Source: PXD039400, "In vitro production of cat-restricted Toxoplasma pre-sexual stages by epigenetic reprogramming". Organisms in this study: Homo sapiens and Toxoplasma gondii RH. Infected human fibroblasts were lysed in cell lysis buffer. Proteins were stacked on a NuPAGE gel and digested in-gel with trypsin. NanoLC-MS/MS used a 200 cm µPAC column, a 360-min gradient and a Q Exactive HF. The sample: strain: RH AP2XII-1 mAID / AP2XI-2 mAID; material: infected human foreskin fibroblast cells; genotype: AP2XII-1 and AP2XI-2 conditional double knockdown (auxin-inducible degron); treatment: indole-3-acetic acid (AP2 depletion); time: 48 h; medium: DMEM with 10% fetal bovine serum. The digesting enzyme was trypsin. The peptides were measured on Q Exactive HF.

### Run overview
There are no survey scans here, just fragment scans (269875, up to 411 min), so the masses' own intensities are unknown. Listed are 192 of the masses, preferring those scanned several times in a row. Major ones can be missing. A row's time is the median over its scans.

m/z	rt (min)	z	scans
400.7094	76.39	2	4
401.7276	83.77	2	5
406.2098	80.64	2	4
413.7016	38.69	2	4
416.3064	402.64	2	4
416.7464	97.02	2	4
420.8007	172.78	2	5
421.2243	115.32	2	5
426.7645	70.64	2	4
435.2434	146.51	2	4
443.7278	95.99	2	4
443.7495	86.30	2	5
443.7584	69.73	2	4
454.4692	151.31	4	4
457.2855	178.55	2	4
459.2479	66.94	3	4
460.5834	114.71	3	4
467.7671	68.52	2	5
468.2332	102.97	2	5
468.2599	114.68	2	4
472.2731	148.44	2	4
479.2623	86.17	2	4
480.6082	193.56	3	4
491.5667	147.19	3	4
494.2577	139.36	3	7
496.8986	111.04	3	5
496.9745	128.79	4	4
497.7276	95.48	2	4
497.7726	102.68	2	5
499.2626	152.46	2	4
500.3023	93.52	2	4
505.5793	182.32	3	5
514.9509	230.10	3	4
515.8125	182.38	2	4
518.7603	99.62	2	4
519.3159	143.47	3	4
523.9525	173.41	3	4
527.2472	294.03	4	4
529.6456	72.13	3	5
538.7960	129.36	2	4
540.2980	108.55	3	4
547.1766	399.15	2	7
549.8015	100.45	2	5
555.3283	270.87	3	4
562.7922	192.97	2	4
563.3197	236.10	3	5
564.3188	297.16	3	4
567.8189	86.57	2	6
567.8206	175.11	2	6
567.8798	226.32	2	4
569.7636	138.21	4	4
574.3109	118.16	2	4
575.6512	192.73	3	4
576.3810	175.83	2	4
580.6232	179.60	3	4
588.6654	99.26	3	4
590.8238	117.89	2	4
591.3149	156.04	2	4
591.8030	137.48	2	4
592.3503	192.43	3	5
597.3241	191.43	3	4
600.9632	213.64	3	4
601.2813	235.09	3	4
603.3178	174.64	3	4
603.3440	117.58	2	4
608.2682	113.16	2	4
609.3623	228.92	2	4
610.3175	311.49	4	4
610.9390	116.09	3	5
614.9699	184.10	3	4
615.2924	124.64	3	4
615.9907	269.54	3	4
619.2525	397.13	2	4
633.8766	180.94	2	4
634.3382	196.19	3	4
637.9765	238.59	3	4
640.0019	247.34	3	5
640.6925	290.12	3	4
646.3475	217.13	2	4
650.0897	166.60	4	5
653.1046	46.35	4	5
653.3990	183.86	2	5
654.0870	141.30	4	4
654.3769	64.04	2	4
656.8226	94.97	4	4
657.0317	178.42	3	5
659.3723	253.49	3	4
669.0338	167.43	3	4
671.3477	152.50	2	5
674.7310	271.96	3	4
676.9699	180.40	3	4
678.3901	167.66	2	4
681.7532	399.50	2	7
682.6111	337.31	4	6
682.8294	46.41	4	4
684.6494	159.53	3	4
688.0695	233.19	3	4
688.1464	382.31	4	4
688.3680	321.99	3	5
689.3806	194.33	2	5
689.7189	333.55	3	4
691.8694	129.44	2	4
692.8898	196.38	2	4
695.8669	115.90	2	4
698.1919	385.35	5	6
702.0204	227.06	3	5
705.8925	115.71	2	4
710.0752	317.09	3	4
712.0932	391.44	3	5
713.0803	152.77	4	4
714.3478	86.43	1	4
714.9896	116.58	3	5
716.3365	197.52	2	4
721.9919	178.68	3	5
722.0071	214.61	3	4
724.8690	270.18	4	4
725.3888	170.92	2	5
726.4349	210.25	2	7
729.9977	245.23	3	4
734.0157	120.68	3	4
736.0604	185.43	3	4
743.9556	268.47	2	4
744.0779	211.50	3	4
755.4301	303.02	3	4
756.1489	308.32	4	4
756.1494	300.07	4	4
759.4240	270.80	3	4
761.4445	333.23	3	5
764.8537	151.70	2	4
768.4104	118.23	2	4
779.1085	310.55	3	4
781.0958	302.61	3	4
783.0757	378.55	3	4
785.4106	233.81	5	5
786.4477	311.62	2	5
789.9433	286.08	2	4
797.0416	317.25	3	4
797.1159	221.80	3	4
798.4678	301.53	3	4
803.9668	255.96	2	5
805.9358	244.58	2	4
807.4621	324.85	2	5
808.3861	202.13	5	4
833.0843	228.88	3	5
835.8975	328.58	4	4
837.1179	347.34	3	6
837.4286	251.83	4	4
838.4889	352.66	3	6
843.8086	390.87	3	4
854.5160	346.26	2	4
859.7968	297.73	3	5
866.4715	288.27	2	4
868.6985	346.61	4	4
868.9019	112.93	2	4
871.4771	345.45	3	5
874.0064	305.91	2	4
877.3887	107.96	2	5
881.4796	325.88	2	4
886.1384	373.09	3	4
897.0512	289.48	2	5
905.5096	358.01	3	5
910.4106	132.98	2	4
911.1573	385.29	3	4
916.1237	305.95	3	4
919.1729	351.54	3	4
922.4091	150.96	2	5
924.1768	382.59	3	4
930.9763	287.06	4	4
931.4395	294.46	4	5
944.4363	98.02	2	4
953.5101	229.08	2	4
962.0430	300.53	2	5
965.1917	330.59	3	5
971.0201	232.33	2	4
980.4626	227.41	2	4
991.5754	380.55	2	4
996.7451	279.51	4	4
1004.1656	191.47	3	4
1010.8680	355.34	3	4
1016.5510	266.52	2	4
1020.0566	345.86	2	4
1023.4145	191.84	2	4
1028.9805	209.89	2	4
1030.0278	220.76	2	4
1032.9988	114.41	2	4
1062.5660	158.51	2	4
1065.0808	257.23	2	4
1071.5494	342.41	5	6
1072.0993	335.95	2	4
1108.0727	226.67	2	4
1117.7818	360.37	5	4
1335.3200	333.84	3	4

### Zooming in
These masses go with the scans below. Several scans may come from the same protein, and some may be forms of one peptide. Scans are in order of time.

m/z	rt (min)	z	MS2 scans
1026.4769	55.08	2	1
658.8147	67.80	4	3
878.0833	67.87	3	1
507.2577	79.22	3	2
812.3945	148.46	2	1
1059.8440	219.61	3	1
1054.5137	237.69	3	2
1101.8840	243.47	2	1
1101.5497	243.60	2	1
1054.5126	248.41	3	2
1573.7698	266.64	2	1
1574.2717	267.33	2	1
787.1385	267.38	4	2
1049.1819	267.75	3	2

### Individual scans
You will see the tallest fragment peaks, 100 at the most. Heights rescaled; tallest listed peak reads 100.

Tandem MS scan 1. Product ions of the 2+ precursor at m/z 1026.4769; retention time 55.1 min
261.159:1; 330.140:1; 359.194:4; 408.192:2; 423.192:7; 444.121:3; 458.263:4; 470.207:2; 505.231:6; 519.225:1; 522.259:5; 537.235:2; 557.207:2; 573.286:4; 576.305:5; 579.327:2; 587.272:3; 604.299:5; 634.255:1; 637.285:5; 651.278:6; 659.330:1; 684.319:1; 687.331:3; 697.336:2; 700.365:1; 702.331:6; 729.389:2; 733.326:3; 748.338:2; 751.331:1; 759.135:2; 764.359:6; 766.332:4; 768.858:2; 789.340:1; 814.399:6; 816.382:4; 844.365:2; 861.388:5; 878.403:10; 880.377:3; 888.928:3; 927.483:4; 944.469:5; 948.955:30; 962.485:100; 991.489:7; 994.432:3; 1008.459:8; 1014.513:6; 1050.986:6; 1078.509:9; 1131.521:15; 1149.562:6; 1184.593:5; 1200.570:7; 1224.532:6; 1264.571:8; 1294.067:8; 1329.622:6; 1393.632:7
Candidate: LSGGQSEEDASLNLNEM(ox)NK (0.90)
From: Fructose-bisphosphate aldolase 1 (ald-1, Q8I8I2, Toxoplasma gondii)
Labelled peaks: y2 (261.159); y3 (408.192); y4 (537.235); y5 (651.278); y6 (764.359); y7 (878.403); y8 (991.489); y9 (1078.509); y10 (1149.562); y11 (1264.571); y12 (1393.632); y4-H2O (519.225); y5-NH3 (634.255); y6-CH4SO (700.365); y7-NH3 (861.388); y12-CH4SO (1329.622)

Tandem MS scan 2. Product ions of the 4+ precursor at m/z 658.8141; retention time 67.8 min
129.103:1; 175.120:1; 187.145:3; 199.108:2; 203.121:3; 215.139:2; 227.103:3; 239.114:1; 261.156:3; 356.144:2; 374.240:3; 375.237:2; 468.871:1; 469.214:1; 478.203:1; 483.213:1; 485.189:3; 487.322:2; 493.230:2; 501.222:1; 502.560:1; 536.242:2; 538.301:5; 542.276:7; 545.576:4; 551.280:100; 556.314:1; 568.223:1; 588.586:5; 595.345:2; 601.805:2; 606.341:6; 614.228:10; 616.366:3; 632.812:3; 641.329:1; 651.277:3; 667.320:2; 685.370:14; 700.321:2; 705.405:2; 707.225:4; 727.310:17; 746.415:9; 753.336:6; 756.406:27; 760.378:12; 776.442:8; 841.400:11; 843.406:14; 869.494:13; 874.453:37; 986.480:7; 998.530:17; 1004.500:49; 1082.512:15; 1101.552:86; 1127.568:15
Candidate: MVTHGSDC(cam)PKPASHEEIAFYTVR (0.99)
From: Fructose-bisphosphate aldolase 1 (ald-1, Q8I8I2, Toxoplasma gondii)
Labelled peaks: y1 (175.120); y3 (375.237); y4 (538.301); y5 (685.370); y6 (756.406); y7 (869.494); y8 (998.530); y9 (1127.568); y10(2+) (632.812); y13(2+) (760.378); y19(2+) (1082.512); b14(2+) (753.336); b14(3+) (502.560); b15(3+) (545.576); b16(3+) (588.586); y11-H2O(2+) (667.320); a2 (203.121); int(PASHEE) (651.277)

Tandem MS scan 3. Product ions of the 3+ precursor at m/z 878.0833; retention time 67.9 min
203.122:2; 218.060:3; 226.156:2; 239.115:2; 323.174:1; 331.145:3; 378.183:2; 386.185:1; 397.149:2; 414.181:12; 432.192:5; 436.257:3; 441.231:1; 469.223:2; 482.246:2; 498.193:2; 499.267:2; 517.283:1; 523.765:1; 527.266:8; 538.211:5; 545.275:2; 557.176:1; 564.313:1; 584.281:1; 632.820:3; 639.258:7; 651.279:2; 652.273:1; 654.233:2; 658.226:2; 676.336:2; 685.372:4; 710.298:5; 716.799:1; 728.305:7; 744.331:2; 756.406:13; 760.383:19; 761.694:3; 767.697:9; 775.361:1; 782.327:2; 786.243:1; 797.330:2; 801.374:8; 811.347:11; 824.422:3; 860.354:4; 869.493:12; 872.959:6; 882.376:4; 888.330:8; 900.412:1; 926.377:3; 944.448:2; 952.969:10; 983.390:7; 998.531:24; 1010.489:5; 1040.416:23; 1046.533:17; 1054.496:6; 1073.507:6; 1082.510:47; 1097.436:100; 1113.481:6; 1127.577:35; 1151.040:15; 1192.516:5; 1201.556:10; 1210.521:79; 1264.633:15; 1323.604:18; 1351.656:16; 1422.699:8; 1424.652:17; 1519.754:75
Same neutral mass as scan 2, at another charge and at about the same time. The peaks in common include that scan's y5, y6, y7, y8, y9, y10(2+), y13(2+) and y19(2+).
Candidate: MVTHGSDC(cam)PKPASHEEIAFYTVR (0.99)
From: Fructose-bisphosphate aldolase 1 (ald-1, Q8I8I2, Toxoplasma gondii)
Labelled peaks: y5 (685.372); y6 (756.406); y7 (869.493); y8 (998.531); y9 (1127.577); y10 (1264.633); y10(2+) (632.820); y11 (1351.656); y11(2+) (676.336); y12 (1422.699); y13 (1519.754); y13(2+) (760.383); y14(2+) (824.422); y15(2+) (872.959); y16(2+) (952.969); y17(2+) (1010.489); y19(2+) (1082.510); y20(2+) (1151.040); y20(3+) (767.697); y21(2+) (1201.556); y21(3+) (801.374); b4 (469.223); b7 (728.305); b8 (888.330); b10 (1113.481); b11 (1210.521); b16(2+) (882.376); y16-NH3(2+) (944.448); y19-H2O(2+) (1073.507); b7-H2O (710.298); b11-H2O (1192.516); b14-H2O(2+) (744.331); a2 (203.122); a4 (441.231); int(PK) (226.156); int(TH) (239.115); int(C(cam)PK) (386.185); int(HGSD) (397.149)

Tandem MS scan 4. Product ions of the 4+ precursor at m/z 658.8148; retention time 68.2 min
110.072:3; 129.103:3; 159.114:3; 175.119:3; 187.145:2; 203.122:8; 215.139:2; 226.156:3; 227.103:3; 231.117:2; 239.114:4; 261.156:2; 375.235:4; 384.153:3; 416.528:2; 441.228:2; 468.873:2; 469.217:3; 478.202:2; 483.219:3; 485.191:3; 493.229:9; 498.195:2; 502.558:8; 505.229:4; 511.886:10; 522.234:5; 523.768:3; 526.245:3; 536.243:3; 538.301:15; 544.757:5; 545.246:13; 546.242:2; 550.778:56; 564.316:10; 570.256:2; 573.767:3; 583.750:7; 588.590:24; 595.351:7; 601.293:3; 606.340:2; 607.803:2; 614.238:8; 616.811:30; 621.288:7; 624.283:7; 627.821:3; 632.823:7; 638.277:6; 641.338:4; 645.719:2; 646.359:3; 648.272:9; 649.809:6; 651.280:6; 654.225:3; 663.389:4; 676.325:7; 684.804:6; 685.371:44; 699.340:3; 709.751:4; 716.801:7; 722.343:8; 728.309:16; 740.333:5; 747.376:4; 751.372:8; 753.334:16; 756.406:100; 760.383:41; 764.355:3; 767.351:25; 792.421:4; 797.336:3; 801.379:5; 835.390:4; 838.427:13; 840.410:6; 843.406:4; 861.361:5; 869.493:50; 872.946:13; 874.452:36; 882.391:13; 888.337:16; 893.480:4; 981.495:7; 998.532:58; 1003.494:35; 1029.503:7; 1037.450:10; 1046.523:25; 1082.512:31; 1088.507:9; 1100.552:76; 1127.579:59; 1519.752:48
Same neutral mass as scan 3, in a different charge state and at about the same time. Recurring here: that scan's y9, y10(2+), y11(2+), y13, y13(2+), y15(2+), y19(2+) and y21(3+).
Candidate: MVTHGSDC(cam)PKPASHEEIAFYTVR (0.99)
From: Fructose-bisphosphate aldolase 1 (ald-1, Q8I8I2, Toxoplasma gondii)
Labelled peaks: y1 (175.119); y3 (375.235); y4 (538.301); y5 (685.371); y6 (756.406); y7 (869.493); y8 (998.532); y9 (1127.579); y10(2+) (632.823); y11(2+) (676.325); y13 (1519.752); y13(2+) (760.383); y15(2+) (872.946); y19(2+) (1082.512); y21(3+) (801.379); b2 (231.117); b4 (469.217); b5 (526.245); b7 (728.309); b8 (888.337); b13(2+) (684.804); b14(2+) (753.334); b14(3+) (502.558); b16(2+) (882.391); b16(3+) (588.590); y8-NH3 (981.495); y13-H2O(2+) (751.372); a2 (203.122); a4 (441.228); int(PK) (226.156); int(TH) (239.114); int(PASHE) (522.234); immonium H (110.072)

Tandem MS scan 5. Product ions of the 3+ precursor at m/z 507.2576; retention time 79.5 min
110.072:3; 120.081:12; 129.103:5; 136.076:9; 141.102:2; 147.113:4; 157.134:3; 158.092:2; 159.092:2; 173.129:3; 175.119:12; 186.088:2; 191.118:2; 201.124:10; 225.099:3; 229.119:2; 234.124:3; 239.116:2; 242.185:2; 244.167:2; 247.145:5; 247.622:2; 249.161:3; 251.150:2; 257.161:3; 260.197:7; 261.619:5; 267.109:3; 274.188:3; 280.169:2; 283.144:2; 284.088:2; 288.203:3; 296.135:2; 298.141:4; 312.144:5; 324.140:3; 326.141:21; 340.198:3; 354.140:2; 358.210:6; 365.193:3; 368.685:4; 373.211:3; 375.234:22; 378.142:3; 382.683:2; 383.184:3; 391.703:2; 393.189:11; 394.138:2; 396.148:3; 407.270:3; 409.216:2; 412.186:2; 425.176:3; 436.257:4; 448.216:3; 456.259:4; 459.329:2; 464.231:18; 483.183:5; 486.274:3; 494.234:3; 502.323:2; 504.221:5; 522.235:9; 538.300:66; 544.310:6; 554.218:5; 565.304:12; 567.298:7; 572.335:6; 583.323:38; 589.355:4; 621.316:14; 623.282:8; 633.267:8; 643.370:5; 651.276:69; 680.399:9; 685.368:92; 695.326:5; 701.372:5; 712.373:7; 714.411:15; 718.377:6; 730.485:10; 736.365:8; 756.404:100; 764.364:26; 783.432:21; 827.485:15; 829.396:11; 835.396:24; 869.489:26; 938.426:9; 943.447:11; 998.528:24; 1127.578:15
Against scan 2, this peptide measures about 1112.48 Da lighter. The peaks in common include scan 2's y1, y3, y4, y5, y6, y7, y8 and y9.
Candidate: PASHEEIAFYTVR (0.99)
From: Fructose-bisphosphate aldolase 1 (ald-1, Q8I8I2, Toxoplasma gondii)
Labelled peaks: y1 (175.119); y2 (274.188); y3 (375.234); y4 (538.300); y5 (685.368); y6 (756.404); y7 (869.489); y8 (998.528); y9 (1127.578); b4 (393.189); b5 (522.235); b5(2+) (261.619); b6 (651.276); b6(2+) (326.141); b7 (764.364); b7(2+) (382.683); b8 (835.396); y1-NH3 (158.092); y2-NH3 (257.161); y3-NH3 (358.210); b5-H2O (504.221); b6-H2O (633.267); a2 (141.102); a4 (365.193); a5 (494.234); a6 (623.282); a7 (736.365); int(TV-CO) (173.129); int(TV) (201.124); int(SH) (225.099); int(HE-CO) (239.116); int(HE) (267.109); int(ASH) (296.135); int(SHE) (354.140); int(FYT) (412.186); int(ASHE) (425.176); int(SHEE) (483.183); immonium H (110.072); immonium F (120.081); immonium Y (136.076)

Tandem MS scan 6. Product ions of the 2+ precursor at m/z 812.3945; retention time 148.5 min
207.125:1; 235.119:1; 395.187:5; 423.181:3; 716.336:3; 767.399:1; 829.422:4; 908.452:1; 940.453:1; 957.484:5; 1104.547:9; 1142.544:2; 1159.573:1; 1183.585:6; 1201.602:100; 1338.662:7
Candidate: MGPHPFQLSFSYGR (0.99)
From: Fructose-bisphosphate aldolase 1 (ald-1, Q8I8I2, Toxoplasma gondii)
Labelled peaks: y6 (716.336); y7 (829.422); y8 (957.484); y9 (1104.547); y10 (1201.602); y11 (1338.662); b4 (423.181); b8 (908.452); b10 (1142.544); y8-NH3 (940.453); y10-H2O (1183.585); a4 (395.187); int(PH-CO) (207.125); int(PH) (235.119)

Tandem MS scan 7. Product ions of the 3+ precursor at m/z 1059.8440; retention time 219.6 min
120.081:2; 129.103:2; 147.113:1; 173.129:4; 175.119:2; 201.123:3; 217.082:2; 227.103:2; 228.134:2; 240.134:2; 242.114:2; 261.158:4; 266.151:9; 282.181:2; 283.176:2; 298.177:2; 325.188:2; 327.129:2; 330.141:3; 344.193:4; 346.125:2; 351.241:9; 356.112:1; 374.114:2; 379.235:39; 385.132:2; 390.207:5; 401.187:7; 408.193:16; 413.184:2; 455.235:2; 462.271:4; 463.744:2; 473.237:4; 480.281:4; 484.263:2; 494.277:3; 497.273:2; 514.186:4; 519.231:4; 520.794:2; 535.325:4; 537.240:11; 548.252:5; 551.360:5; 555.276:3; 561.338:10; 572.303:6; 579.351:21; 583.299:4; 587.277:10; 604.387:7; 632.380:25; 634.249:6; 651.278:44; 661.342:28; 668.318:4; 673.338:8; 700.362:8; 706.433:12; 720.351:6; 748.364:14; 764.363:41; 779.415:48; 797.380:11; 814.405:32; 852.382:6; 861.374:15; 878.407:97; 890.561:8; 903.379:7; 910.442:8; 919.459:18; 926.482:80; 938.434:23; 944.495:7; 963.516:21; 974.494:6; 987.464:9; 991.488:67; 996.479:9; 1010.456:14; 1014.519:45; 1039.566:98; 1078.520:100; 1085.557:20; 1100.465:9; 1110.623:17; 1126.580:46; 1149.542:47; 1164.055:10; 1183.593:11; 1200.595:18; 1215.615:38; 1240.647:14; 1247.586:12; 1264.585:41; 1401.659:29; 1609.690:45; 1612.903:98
Relative to scan 1, this peptide measures about 1125.57 Da heavier. Recurring here: that scan's y3, y4, y5, y6, y7, y8, y9 and y11.
Candidate: TVPPALPGVM(ox)FLSGGQSEEDASLNLNEM(ox)NK (0.99)
From: Fructose-bisphosphate aldolase 1 (ald-1, Q8I8I2, Toxoplasma gondii)
Labelled peaks: y1 (147.113); y2 (261.158); y3 (408.193); y4 (537.240); y5 (651.278); y6 (764.363); y7 (878.407); y8 (991.488); y9 (1078.520); y11 (1264.585); y14 (1609.690); b2 (201.123); b3 (298.177); b6 (579.351); y1-H2O (129.103); y3-CH4SO (344.193); y4-CH4SO (473.237); y4-H2O (519.231); y5-CH4SO (587.277); y5-NH3 (634.249); y6-CH4SO (700.362); y7-CH4SO (814.405); y7-NH3 (861.374); y9-CH4SO (1014.519); y10-CH4SO (1085.557); y11-CH4SO (1200.595); b6-H2O (561.338); a2 (173.129); a6 (551.360); int(PPA) (266.151); int(PAL) (282.181); int(SGGQ) (330.141); int(SEE) (346.125); int(PPAL) (379.235); int(PGVM(ox)) (401.187); int(PALPGV) (535.325); int(PGVM(ox)F) (548.252); int(PGVM(ox)FL) (661.342); immonium F (120.081)

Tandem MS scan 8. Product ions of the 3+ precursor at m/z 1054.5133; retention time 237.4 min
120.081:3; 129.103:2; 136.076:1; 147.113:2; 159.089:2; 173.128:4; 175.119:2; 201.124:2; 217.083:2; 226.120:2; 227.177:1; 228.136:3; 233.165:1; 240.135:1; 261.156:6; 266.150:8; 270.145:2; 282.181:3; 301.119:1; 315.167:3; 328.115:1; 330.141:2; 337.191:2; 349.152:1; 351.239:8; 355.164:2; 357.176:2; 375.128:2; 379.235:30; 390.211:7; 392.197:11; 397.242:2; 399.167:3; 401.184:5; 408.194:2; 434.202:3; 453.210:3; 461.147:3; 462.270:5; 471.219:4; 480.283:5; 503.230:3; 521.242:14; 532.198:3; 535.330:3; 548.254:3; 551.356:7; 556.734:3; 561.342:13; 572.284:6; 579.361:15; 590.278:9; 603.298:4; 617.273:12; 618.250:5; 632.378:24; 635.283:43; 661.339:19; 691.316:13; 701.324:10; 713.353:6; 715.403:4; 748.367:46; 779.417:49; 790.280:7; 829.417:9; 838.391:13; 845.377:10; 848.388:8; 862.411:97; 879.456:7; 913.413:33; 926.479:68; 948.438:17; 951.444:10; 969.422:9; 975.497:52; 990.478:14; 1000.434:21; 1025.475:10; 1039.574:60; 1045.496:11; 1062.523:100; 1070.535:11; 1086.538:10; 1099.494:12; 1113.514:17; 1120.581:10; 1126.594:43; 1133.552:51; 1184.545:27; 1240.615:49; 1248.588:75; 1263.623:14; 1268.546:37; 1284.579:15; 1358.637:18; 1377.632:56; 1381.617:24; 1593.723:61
Against scan 7, the neutral mass is about 15.99 Da lighter. The peaks in common include that scan's b2, b6, y1 and y2. Moved by the same mass: scan 7's y3 to 392.197, y4 to 521.242, y5 to 635.283, y6 to 748.367, y7 to 862.411.
Candidate: TVPPALPGVM(ox)FLSGGQSEEDASLNLNEMNK (0.99)
From: Fructose-bisphosphate aldolase 1 (ald-1, Q8I8I2, Toxoplasma gondii)
Labelled peaks: y1 (147.113); y2 (261.156); y3 (392.197); y4 (521.242); y5 (635.283); y6 (748.367); y7 (862.411); y8 (975.497); y9 (1062.523); y10 (1133.552); y11 (1248.588); y12 (1377.632); y14 (1593.723); b2 (201.124); b6 (579.361); b11 (1126.594); y1-H2O (129.103); y4-H2O (503.230); y5-H2O (617.273); y5-NH3 (618.250); y7-NH3 (845.377); y9-NH3 (1045.496); b6-H2O (561.342); a2 (173.128); a6 (551.356); int(SE) (217.083); int(LN) (228.136); int(PPA) (266.150); int(PAL) (282.181); int(SLN) (315.167); int(SGGQ) (330.141); int(LNE) (357.176); int(PPAL) (379.235); int(PGVM(ox)) (401.184); int(M(ox)FL) (408.194); int(NLNE) (471.219); int(PGVM(ox)F) (548.254); int(PGVM(ox)FL) (661.339); immonium F (120.081)

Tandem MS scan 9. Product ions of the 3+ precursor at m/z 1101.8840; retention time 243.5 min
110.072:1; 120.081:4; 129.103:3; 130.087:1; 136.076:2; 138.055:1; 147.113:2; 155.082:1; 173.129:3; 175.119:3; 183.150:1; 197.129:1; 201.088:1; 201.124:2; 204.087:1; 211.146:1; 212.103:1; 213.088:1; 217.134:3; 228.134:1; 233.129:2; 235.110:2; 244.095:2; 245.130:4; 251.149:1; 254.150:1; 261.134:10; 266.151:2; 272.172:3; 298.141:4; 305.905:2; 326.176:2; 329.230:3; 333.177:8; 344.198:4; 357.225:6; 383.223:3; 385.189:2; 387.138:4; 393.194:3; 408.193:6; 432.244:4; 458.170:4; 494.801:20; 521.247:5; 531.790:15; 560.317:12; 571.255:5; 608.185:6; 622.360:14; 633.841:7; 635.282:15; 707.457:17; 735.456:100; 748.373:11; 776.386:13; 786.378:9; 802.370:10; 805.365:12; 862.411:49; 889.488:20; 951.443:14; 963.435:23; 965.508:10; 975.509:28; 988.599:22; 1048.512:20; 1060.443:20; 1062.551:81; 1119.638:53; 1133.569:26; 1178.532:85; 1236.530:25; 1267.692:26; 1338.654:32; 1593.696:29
Candidate: RTVPPALPGVMFLSGGQSEEDASLNLNEMNK as its M+2 isotope (0.90)
From: Fructose-bisphosphate aldolase 1 (ald-1, Q8I8I2, Toxoplasma gondii)
Labelled peaks: y1 (147.113); y4 (521.247); y5 (635.282); y6 (748.373); y7 (862.411); y8 (975.509); y10 (1133.569); y14 (1593.696); b3 (357.225); b6 (622.360); b7 (735.456); b10 (988.599); b10(2+) (494.801); b11 (1119.638); b11(2+) (560.317); y1-H2O (129.103); y1-NH3 (130.087); b18-H2O(2+) (889.488); a3 (329.230); a7 (707.457); int(PG) (155.082); int(TV-CO) (173.129); int(LP-CO) (183.150); int(VP) (197.129); int(TV) (201.124); int(LP) (211.146); int(LN) (228.134); int(NE) (244.095); int(PGV) (254.150); int(PPA) (266.151); int(PGVM) (385.189); immonium F (120.081)

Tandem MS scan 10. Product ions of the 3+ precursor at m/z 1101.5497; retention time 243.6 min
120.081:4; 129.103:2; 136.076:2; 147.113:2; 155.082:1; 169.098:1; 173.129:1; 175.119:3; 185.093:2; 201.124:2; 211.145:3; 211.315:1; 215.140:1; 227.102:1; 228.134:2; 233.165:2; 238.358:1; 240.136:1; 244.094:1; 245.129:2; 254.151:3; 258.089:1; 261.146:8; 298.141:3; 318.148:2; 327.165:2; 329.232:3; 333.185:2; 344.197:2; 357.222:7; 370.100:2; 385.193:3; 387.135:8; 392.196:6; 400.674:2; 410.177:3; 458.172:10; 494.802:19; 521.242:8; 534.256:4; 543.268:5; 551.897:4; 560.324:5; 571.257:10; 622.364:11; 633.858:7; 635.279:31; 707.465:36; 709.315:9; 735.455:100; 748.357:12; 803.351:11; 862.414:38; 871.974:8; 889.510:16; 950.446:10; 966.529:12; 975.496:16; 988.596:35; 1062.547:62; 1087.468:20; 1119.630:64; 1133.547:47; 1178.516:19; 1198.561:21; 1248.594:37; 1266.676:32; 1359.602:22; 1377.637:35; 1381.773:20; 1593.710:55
Candidate: RTVPPALPGVMFLSGGQSEEDASLNLNEMNK as its M+1 isotope (0.98)
From: Fructose-bisphosphate aldolase 1 (ald-1, Q8I8I2, Toxoplasma gondii)
Labelled peaks: y1 (147.113); y3 (392.196); y4 (521.242); y5 (635.279); y5(2+) (318.148); y6 (748.357); y7 (862.414); y8 (975.496); y10 (1133.547); y11 (1248.594); y12 (1377.637); y14 (1593.710); b3 (357.222); b6 (622.364); b7 (735.455); b9 (889.510); b10 (988.596); b10(2+) (494.802); b11 (1119.630); b11(2+) (560.324); b12(2+) (633.858); y1-H2O (129.103); y12-H2O (1359.602); y22-NH3(2+) (1198.561); a3 (329.232); int(PG) (155.082); int(PA) (169.098); int(TV-CO) (173.129); int(TV) (201.124); int(LP) (211.145); int(LN) (228.134); int(NE) (244.094); int(PGV) (254.151); int(PGVM) (385.193); immonium F (120.081)

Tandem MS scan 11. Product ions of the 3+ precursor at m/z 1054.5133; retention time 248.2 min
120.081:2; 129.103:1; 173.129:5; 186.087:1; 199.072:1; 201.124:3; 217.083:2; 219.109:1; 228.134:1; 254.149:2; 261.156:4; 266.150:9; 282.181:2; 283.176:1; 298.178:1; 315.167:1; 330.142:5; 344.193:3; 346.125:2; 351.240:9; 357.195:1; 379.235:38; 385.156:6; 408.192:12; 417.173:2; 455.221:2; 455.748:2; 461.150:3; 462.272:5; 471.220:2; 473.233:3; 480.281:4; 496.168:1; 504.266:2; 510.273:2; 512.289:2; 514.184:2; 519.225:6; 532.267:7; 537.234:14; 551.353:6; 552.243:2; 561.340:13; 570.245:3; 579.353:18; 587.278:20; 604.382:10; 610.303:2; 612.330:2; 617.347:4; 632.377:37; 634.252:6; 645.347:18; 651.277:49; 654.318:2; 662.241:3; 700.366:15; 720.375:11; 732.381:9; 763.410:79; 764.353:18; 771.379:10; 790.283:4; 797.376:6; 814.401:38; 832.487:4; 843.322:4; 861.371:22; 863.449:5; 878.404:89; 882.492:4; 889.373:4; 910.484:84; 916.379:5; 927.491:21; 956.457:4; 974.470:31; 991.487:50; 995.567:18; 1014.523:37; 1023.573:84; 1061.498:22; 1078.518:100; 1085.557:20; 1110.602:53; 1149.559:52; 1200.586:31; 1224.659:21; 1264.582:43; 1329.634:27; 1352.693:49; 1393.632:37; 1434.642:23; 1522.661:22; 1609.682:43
The same precursor as scan 8, but 11 min later. A modification may sit on another residue here, which would move the fragments between the two sites. Recurring here: that scan's b2, b6 and y2.
Candidate: TVPPALPGVMFLSGGQSEEDASLNLNEM(ox)NK (0.99)
From: Fructose-bisphosphate aldolase 1 (ald-1, Q8I8I2, Toxoplasma gondii)
Labelled peaks: y2 (261.156); y3 (408.192); y4 (537.234); y5 (651.277); y6 (764.353); y7 (878.404); y8 (991.487); y9 (1078.518); y10 (1149.559); y11 (1264.582); y12 (1393.632); y13 (1522.661); y14 (1609.682); b2 (201.124); b3 (298.178); b6 (579.353); b9 (832.487); b11 (1110.602); y1-H2O (129.103); y3-CH4SO (344.193); y4-CH4SO (473.233); y4-H2O (519.225); y5-CH4SO (587.278); y5-NH3 (634.252); y6-CH4SO (700.366); y7-CH4SO (814.401); y7-NH3 (861.371); y8-CH4SO (927.491); y8-NH3 (974.470); y9-CH4SO (1014.523); y9-NH3 (1061.498); y10-CH4SO (1085.557); y11-CH4SO (1200.586); y12-CH4SO (1329.634); y16-NH3(2+) (889.373); b6-H2O (561.340); a2 (173.129); a6 (551.353); int(GQ) (186.087); int(SE-H2O) (199.072); int(SE) (217.083); int(LN) (228.134); int(PGV) (254.149); int(PPA) (266.150); int(PAL) (282.181); int(SLN) (315.167); int(SGGQ) (330.142); int(SEE) (346.125); int(PPAL) (379.235); int(SEED) (461.150); int(NLNE) (471.220); int(PGVMFL) (645.347); immonium F (120.081)

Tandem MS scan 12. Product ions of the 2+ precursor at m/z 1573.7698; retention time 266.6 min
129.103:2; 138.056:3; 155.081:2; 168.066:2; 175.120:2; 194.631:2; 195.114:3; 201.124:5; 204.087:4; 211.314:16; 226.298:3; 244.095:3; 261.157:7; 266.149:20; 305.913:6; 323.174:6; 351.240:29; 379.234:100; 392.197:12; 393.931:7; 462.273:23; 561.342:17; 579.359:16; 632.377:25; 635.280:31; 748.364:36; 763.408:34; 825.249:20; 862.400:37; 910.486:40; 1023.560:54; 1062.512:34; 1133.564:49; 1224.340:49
Candidate: TVPPALPGVMFLSGGQSEEDASLNLNEMNK as its M+1 isotope (0.90)
From: Fructose-bisphosphate aldolase 1 (ald-1, Q8I8I2, Toxoplasma gondii)
Labelled peaks: y2 (261.157); y3 (392.197); y5 (635.280); y6 (748.364); y7 (862.400); y9 (1062.512); y10 (1133.564); b2 (201.124); b6 (579.359); y1-H2O (129.103); b6-H2O (561.342); int(PPA) (266.149); int(PPAL) (379.234)

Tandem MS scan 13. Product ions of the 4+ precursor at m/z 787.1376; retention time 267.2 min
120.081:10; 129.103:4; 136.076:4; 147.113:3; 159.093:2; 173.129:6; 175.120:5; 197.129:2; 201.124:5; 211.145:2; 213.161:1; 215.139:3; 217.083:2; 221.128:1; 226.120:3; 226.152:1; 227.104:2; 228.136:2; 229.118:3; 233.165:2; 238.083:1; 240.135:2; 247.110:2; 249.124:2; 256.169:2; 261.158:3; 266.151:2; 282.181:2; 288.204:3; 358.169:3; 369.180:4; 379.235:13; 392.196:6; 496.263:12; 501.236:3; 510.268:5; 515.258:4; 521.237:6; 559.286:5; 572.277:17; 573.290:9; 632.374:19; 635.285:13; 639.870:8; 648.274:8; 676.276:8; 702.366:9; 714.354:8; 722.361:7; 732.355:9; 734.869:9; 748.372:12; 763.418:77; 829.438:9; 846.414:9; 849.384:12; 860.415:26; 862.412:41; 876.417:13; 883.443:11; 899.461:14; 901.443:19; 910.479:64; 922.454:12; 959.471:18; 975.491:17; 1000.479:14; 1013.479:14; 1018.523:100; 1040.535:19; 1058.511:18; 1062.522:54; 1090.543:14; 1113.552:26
Against scan 8, the neutral mass is about 16.00 Da lighter. Shared peaks include that scan's y2, y3, y4, y5, y6, y7, y8 and y9.
Candidate: TVPPALPGVMFLSGGQSEEDASLNLNEMNK (0.90)
From: Fructose-bisphosphate aldolase 1 (ald-1, Q8I8I2, Toxoplasma gondii)
Labelled peaks: y1 (147.113); y2 (261.158); y3 (392.196); y4 (521.237); y5 (635.285); y6 (748.372); y7 (862.412); y8 (975.491); y9 (1062.522); b2 (201.124); y1-H2O (129.103); a2 (173.129); immonium F (120.081)

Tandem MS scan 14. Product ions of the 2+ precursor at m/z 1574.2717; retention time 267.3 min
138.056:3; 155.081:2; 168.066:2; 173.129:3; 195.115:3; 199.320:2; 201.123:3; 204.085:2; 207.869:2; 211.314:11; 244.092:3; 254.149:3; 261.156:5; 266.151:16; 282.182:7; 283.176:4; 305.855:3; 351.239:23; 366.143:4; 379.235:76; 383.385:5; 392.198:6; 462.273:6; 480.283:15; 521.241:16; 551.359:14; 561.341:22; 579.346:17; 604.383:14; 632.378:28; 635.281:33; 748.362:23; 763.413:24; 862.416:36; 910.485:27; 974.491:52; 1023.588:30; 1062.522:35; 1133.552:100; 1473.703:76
Candidate: TVPPALPGVMFLSGGQSEEDASLNLNEMNK as its M+2 isotope (0.85) or TVPPALPGVMFLSGGQ(deam)SEEDASLNLNEMNK as its M+1 isotope (0.05)
From: Fructose-bisphosphate aldolase 1 (ald-1, Q8I8I2, Toxoplasma gondii)
Labelled peaks (top candidate): y2 (261.156); y3 (392.198); y4 (521.241); y5 (635.281); y6 (748.362); y7 (862.416); y9 (1062.522); y10 (1133.552); b2 (201.123); b6 (579.346); b6-H2O (561.341); a2 (173.129); a6 (551.359); int(PGV) (254.149); int(PPA) (266.151); int(PAL) (282.182); int(PPAL) (379.235)

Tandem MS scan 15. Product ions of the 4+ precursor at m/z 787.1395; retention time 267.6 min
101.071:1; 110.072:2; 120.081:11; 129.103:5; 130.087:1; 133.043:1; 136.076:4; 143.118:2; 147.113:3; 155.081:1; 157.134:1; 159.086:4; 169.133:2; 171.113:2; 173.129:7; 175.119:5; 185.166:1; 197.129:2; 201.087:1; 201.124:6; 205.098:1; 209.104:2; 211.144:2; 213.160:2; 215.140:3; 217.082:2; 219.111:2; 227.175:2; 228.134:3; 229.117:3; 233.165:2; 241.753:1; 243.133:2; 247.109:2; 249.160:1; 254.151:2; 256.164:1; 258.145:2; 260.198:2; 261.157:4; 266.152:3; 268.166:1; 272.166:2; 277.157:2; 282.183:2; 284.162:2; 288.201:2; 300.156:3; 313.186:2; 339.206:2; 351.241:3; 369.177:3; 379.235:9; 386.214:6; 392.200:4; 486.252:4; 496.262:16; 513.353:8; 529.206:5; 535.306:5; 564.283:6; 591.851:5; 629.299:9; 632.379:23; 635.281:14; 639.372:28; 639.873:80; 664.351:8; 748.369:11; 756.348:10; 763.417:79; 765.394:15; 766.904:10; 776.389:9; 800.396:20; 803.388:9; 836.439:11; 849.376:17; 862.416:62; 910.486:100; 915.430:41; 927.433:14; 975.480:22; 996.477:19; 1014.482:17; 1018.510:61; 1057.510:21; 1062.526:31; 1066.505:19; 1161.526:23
The same precursor as scan 13 and at about the same time. The peaks in common include scan 13's y1, y2, y3, y5, y6, y7, y8 and y9.
Candidate: TVPPALPGVMFLSGGQSEEDASLNLNEMNK (0.90)
From: Fructose-bisphosphate aldolase 1 (ald-1, Q8I8I2, Toxoplasma gondii)
Labelled peaks: y1 (147.113); y2 (261.157); y3 (392.200); y5 (635.281); y6 (748.369); y7 (862.416); y8 (975.480); y9 (1062.526); b2 (201.124); y1-H2O (129.103); y1-NH3 (130.087); a2 (173.129); immonium Q (101.071); immonium F (120.081)

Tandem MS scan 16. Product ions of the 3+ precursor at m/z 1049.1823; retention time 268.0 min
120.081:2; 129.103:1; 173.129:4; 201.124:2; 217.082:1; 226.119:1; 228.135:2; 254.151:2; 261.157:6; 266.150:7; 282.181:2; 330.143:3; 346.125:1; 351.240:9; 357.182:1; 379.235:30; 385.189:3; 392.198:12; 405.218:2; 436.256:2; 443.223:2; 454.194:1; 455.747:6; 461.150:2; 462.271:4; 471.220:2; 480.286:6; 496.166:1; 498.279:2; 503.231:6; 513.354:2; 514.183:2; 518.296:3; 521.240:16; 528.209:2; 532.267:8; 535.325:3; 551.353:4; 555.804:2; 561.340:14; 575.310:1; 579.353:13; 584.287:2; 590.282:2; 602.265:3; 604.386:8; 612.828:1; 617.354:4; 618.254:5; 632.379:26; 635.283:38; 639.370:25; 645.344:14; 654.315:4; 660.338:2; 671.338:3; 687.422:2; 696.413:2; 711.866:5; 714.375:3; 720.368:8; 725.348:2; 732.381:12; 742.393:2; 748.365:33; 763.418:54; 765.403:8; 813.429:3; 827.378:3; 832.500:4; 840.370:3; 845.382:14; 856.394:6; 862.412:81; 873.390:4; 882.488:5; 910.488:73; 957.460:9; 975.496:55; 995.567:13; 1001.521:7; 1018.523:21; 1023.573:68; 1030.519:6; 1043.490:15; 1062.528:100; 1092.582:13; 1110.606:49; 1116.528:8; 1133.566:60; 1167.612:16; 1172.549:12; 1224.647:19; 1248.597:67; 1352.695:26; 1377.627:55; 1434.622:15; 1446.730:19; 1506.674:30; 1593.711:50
The same neutral mass as scan 13, in a different charge state. Recurring here: that scan's y2, y3, y4, y5, y6, y7, y8 and y9.
Candidate: TVPPALPGVMFLSGGQSEEDASLNLNEMNK (0.99)
From: Fructose-bisphosphate aldolase 1 (ald-1, Q8I8I2, Toxoplasma gondii)
Labelled peaks: y2 (261.157); y3 (392.198); y4 (521.240); y5 (635.283); y6 (748.365); y7 (862.412); y8 (975.496); y9 (1062.528); y10 (1133.566); y11 (1248.597); y12 (1377.627); y13 (1506.674); y14 (1593.711); b2 (201.124); b6 (579.353); b9 (832.500); b11 (1110.606); y1-H2O (129.103); y4-H2O (503.231); y5-NH3 (618.254); y7-NH3 (845.382); b6-H2O (561.340); a2 (173.129); a6 (551.353); int(SE) (217.082); int(LN) (228.135); int(PGV) (254.151); int(PPA) (266.150); int(PAL) (282.181); int(SGGQ) (330.143); int(SEE) (346.125); int(PPAL) (379.235); int(PGVM) (385.189); int(FLSG) (405.218); int(PALPG) (436.256); int(SEED) (461.150); int(NLNE) (471.220); int(PALPGV) (535.325); int(PGVMFL) (645.344); immonium F (120.081)

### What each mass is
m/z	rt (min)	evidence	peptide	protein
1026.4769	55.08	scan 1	LSGGQSEEDASLNLNEM(ox)NK	ald-1
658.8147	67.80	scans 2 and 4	MVTHGSDC(cam)PKPASHEEIAFYTVR	ald-1
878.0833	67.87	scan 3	MVTHGSDC(cam)PKPASHEEIAFYTVR	ald-1
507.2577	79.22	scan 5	PASHEEIAFYTVR	ald-1
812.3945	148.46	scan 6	MGPHPFQLSFSYGR	ald-1
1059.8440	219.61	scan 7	TVPPALPGVM(ox)FLSGGQSEEDASLNLNEM(ox)NK	ald-1
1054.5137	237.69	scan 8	TVPPALPGVM(ox)FLSGGQSEEDASLNLNEMNK	ald-1
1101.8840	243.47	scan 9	RTVPPALPGVMFLSGGQSEEDASLNLNEMNK as its M+2 isotope	ald-1
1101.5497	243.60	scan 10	RTVPPALPGVMFLSGGQSEEDASLNLNEMNK as its M+1 isotope	ald-1
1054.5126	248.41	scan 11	TVPPALPGVMFLSGGQSEEDASLNLNEM(ox)NK	ald-1
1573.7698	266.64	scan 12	TVPPALPGVMFLSGGQSEEDASLNLNEMNK as its M+1 isotope	ald-1
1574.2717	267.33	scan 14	TVPPALPGVMFLSGGQSEEDASLNLNEMNK as its M+2 isotope	ald-1
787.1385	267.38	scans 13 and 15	TVPPALPGVMFLSGGQSEEDASLNLNEMNK	ald-1
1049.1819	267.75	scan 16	TVPPALPGVMFLSGGQSEEDASLNLNEMNK	ald-1

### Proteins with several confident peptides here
- Scans 1, 2, 3, 4, 5, 6, 7, 8, 9, 10, 11, 12, 13, 14, 15 and 16: 6 peptides of Fructose-bisphosphate aldolase 1 (ald-1, Q8I8I2, Toxoplasma gondii). These scans cover residues 234-256 and 260-304 of its 363 residues.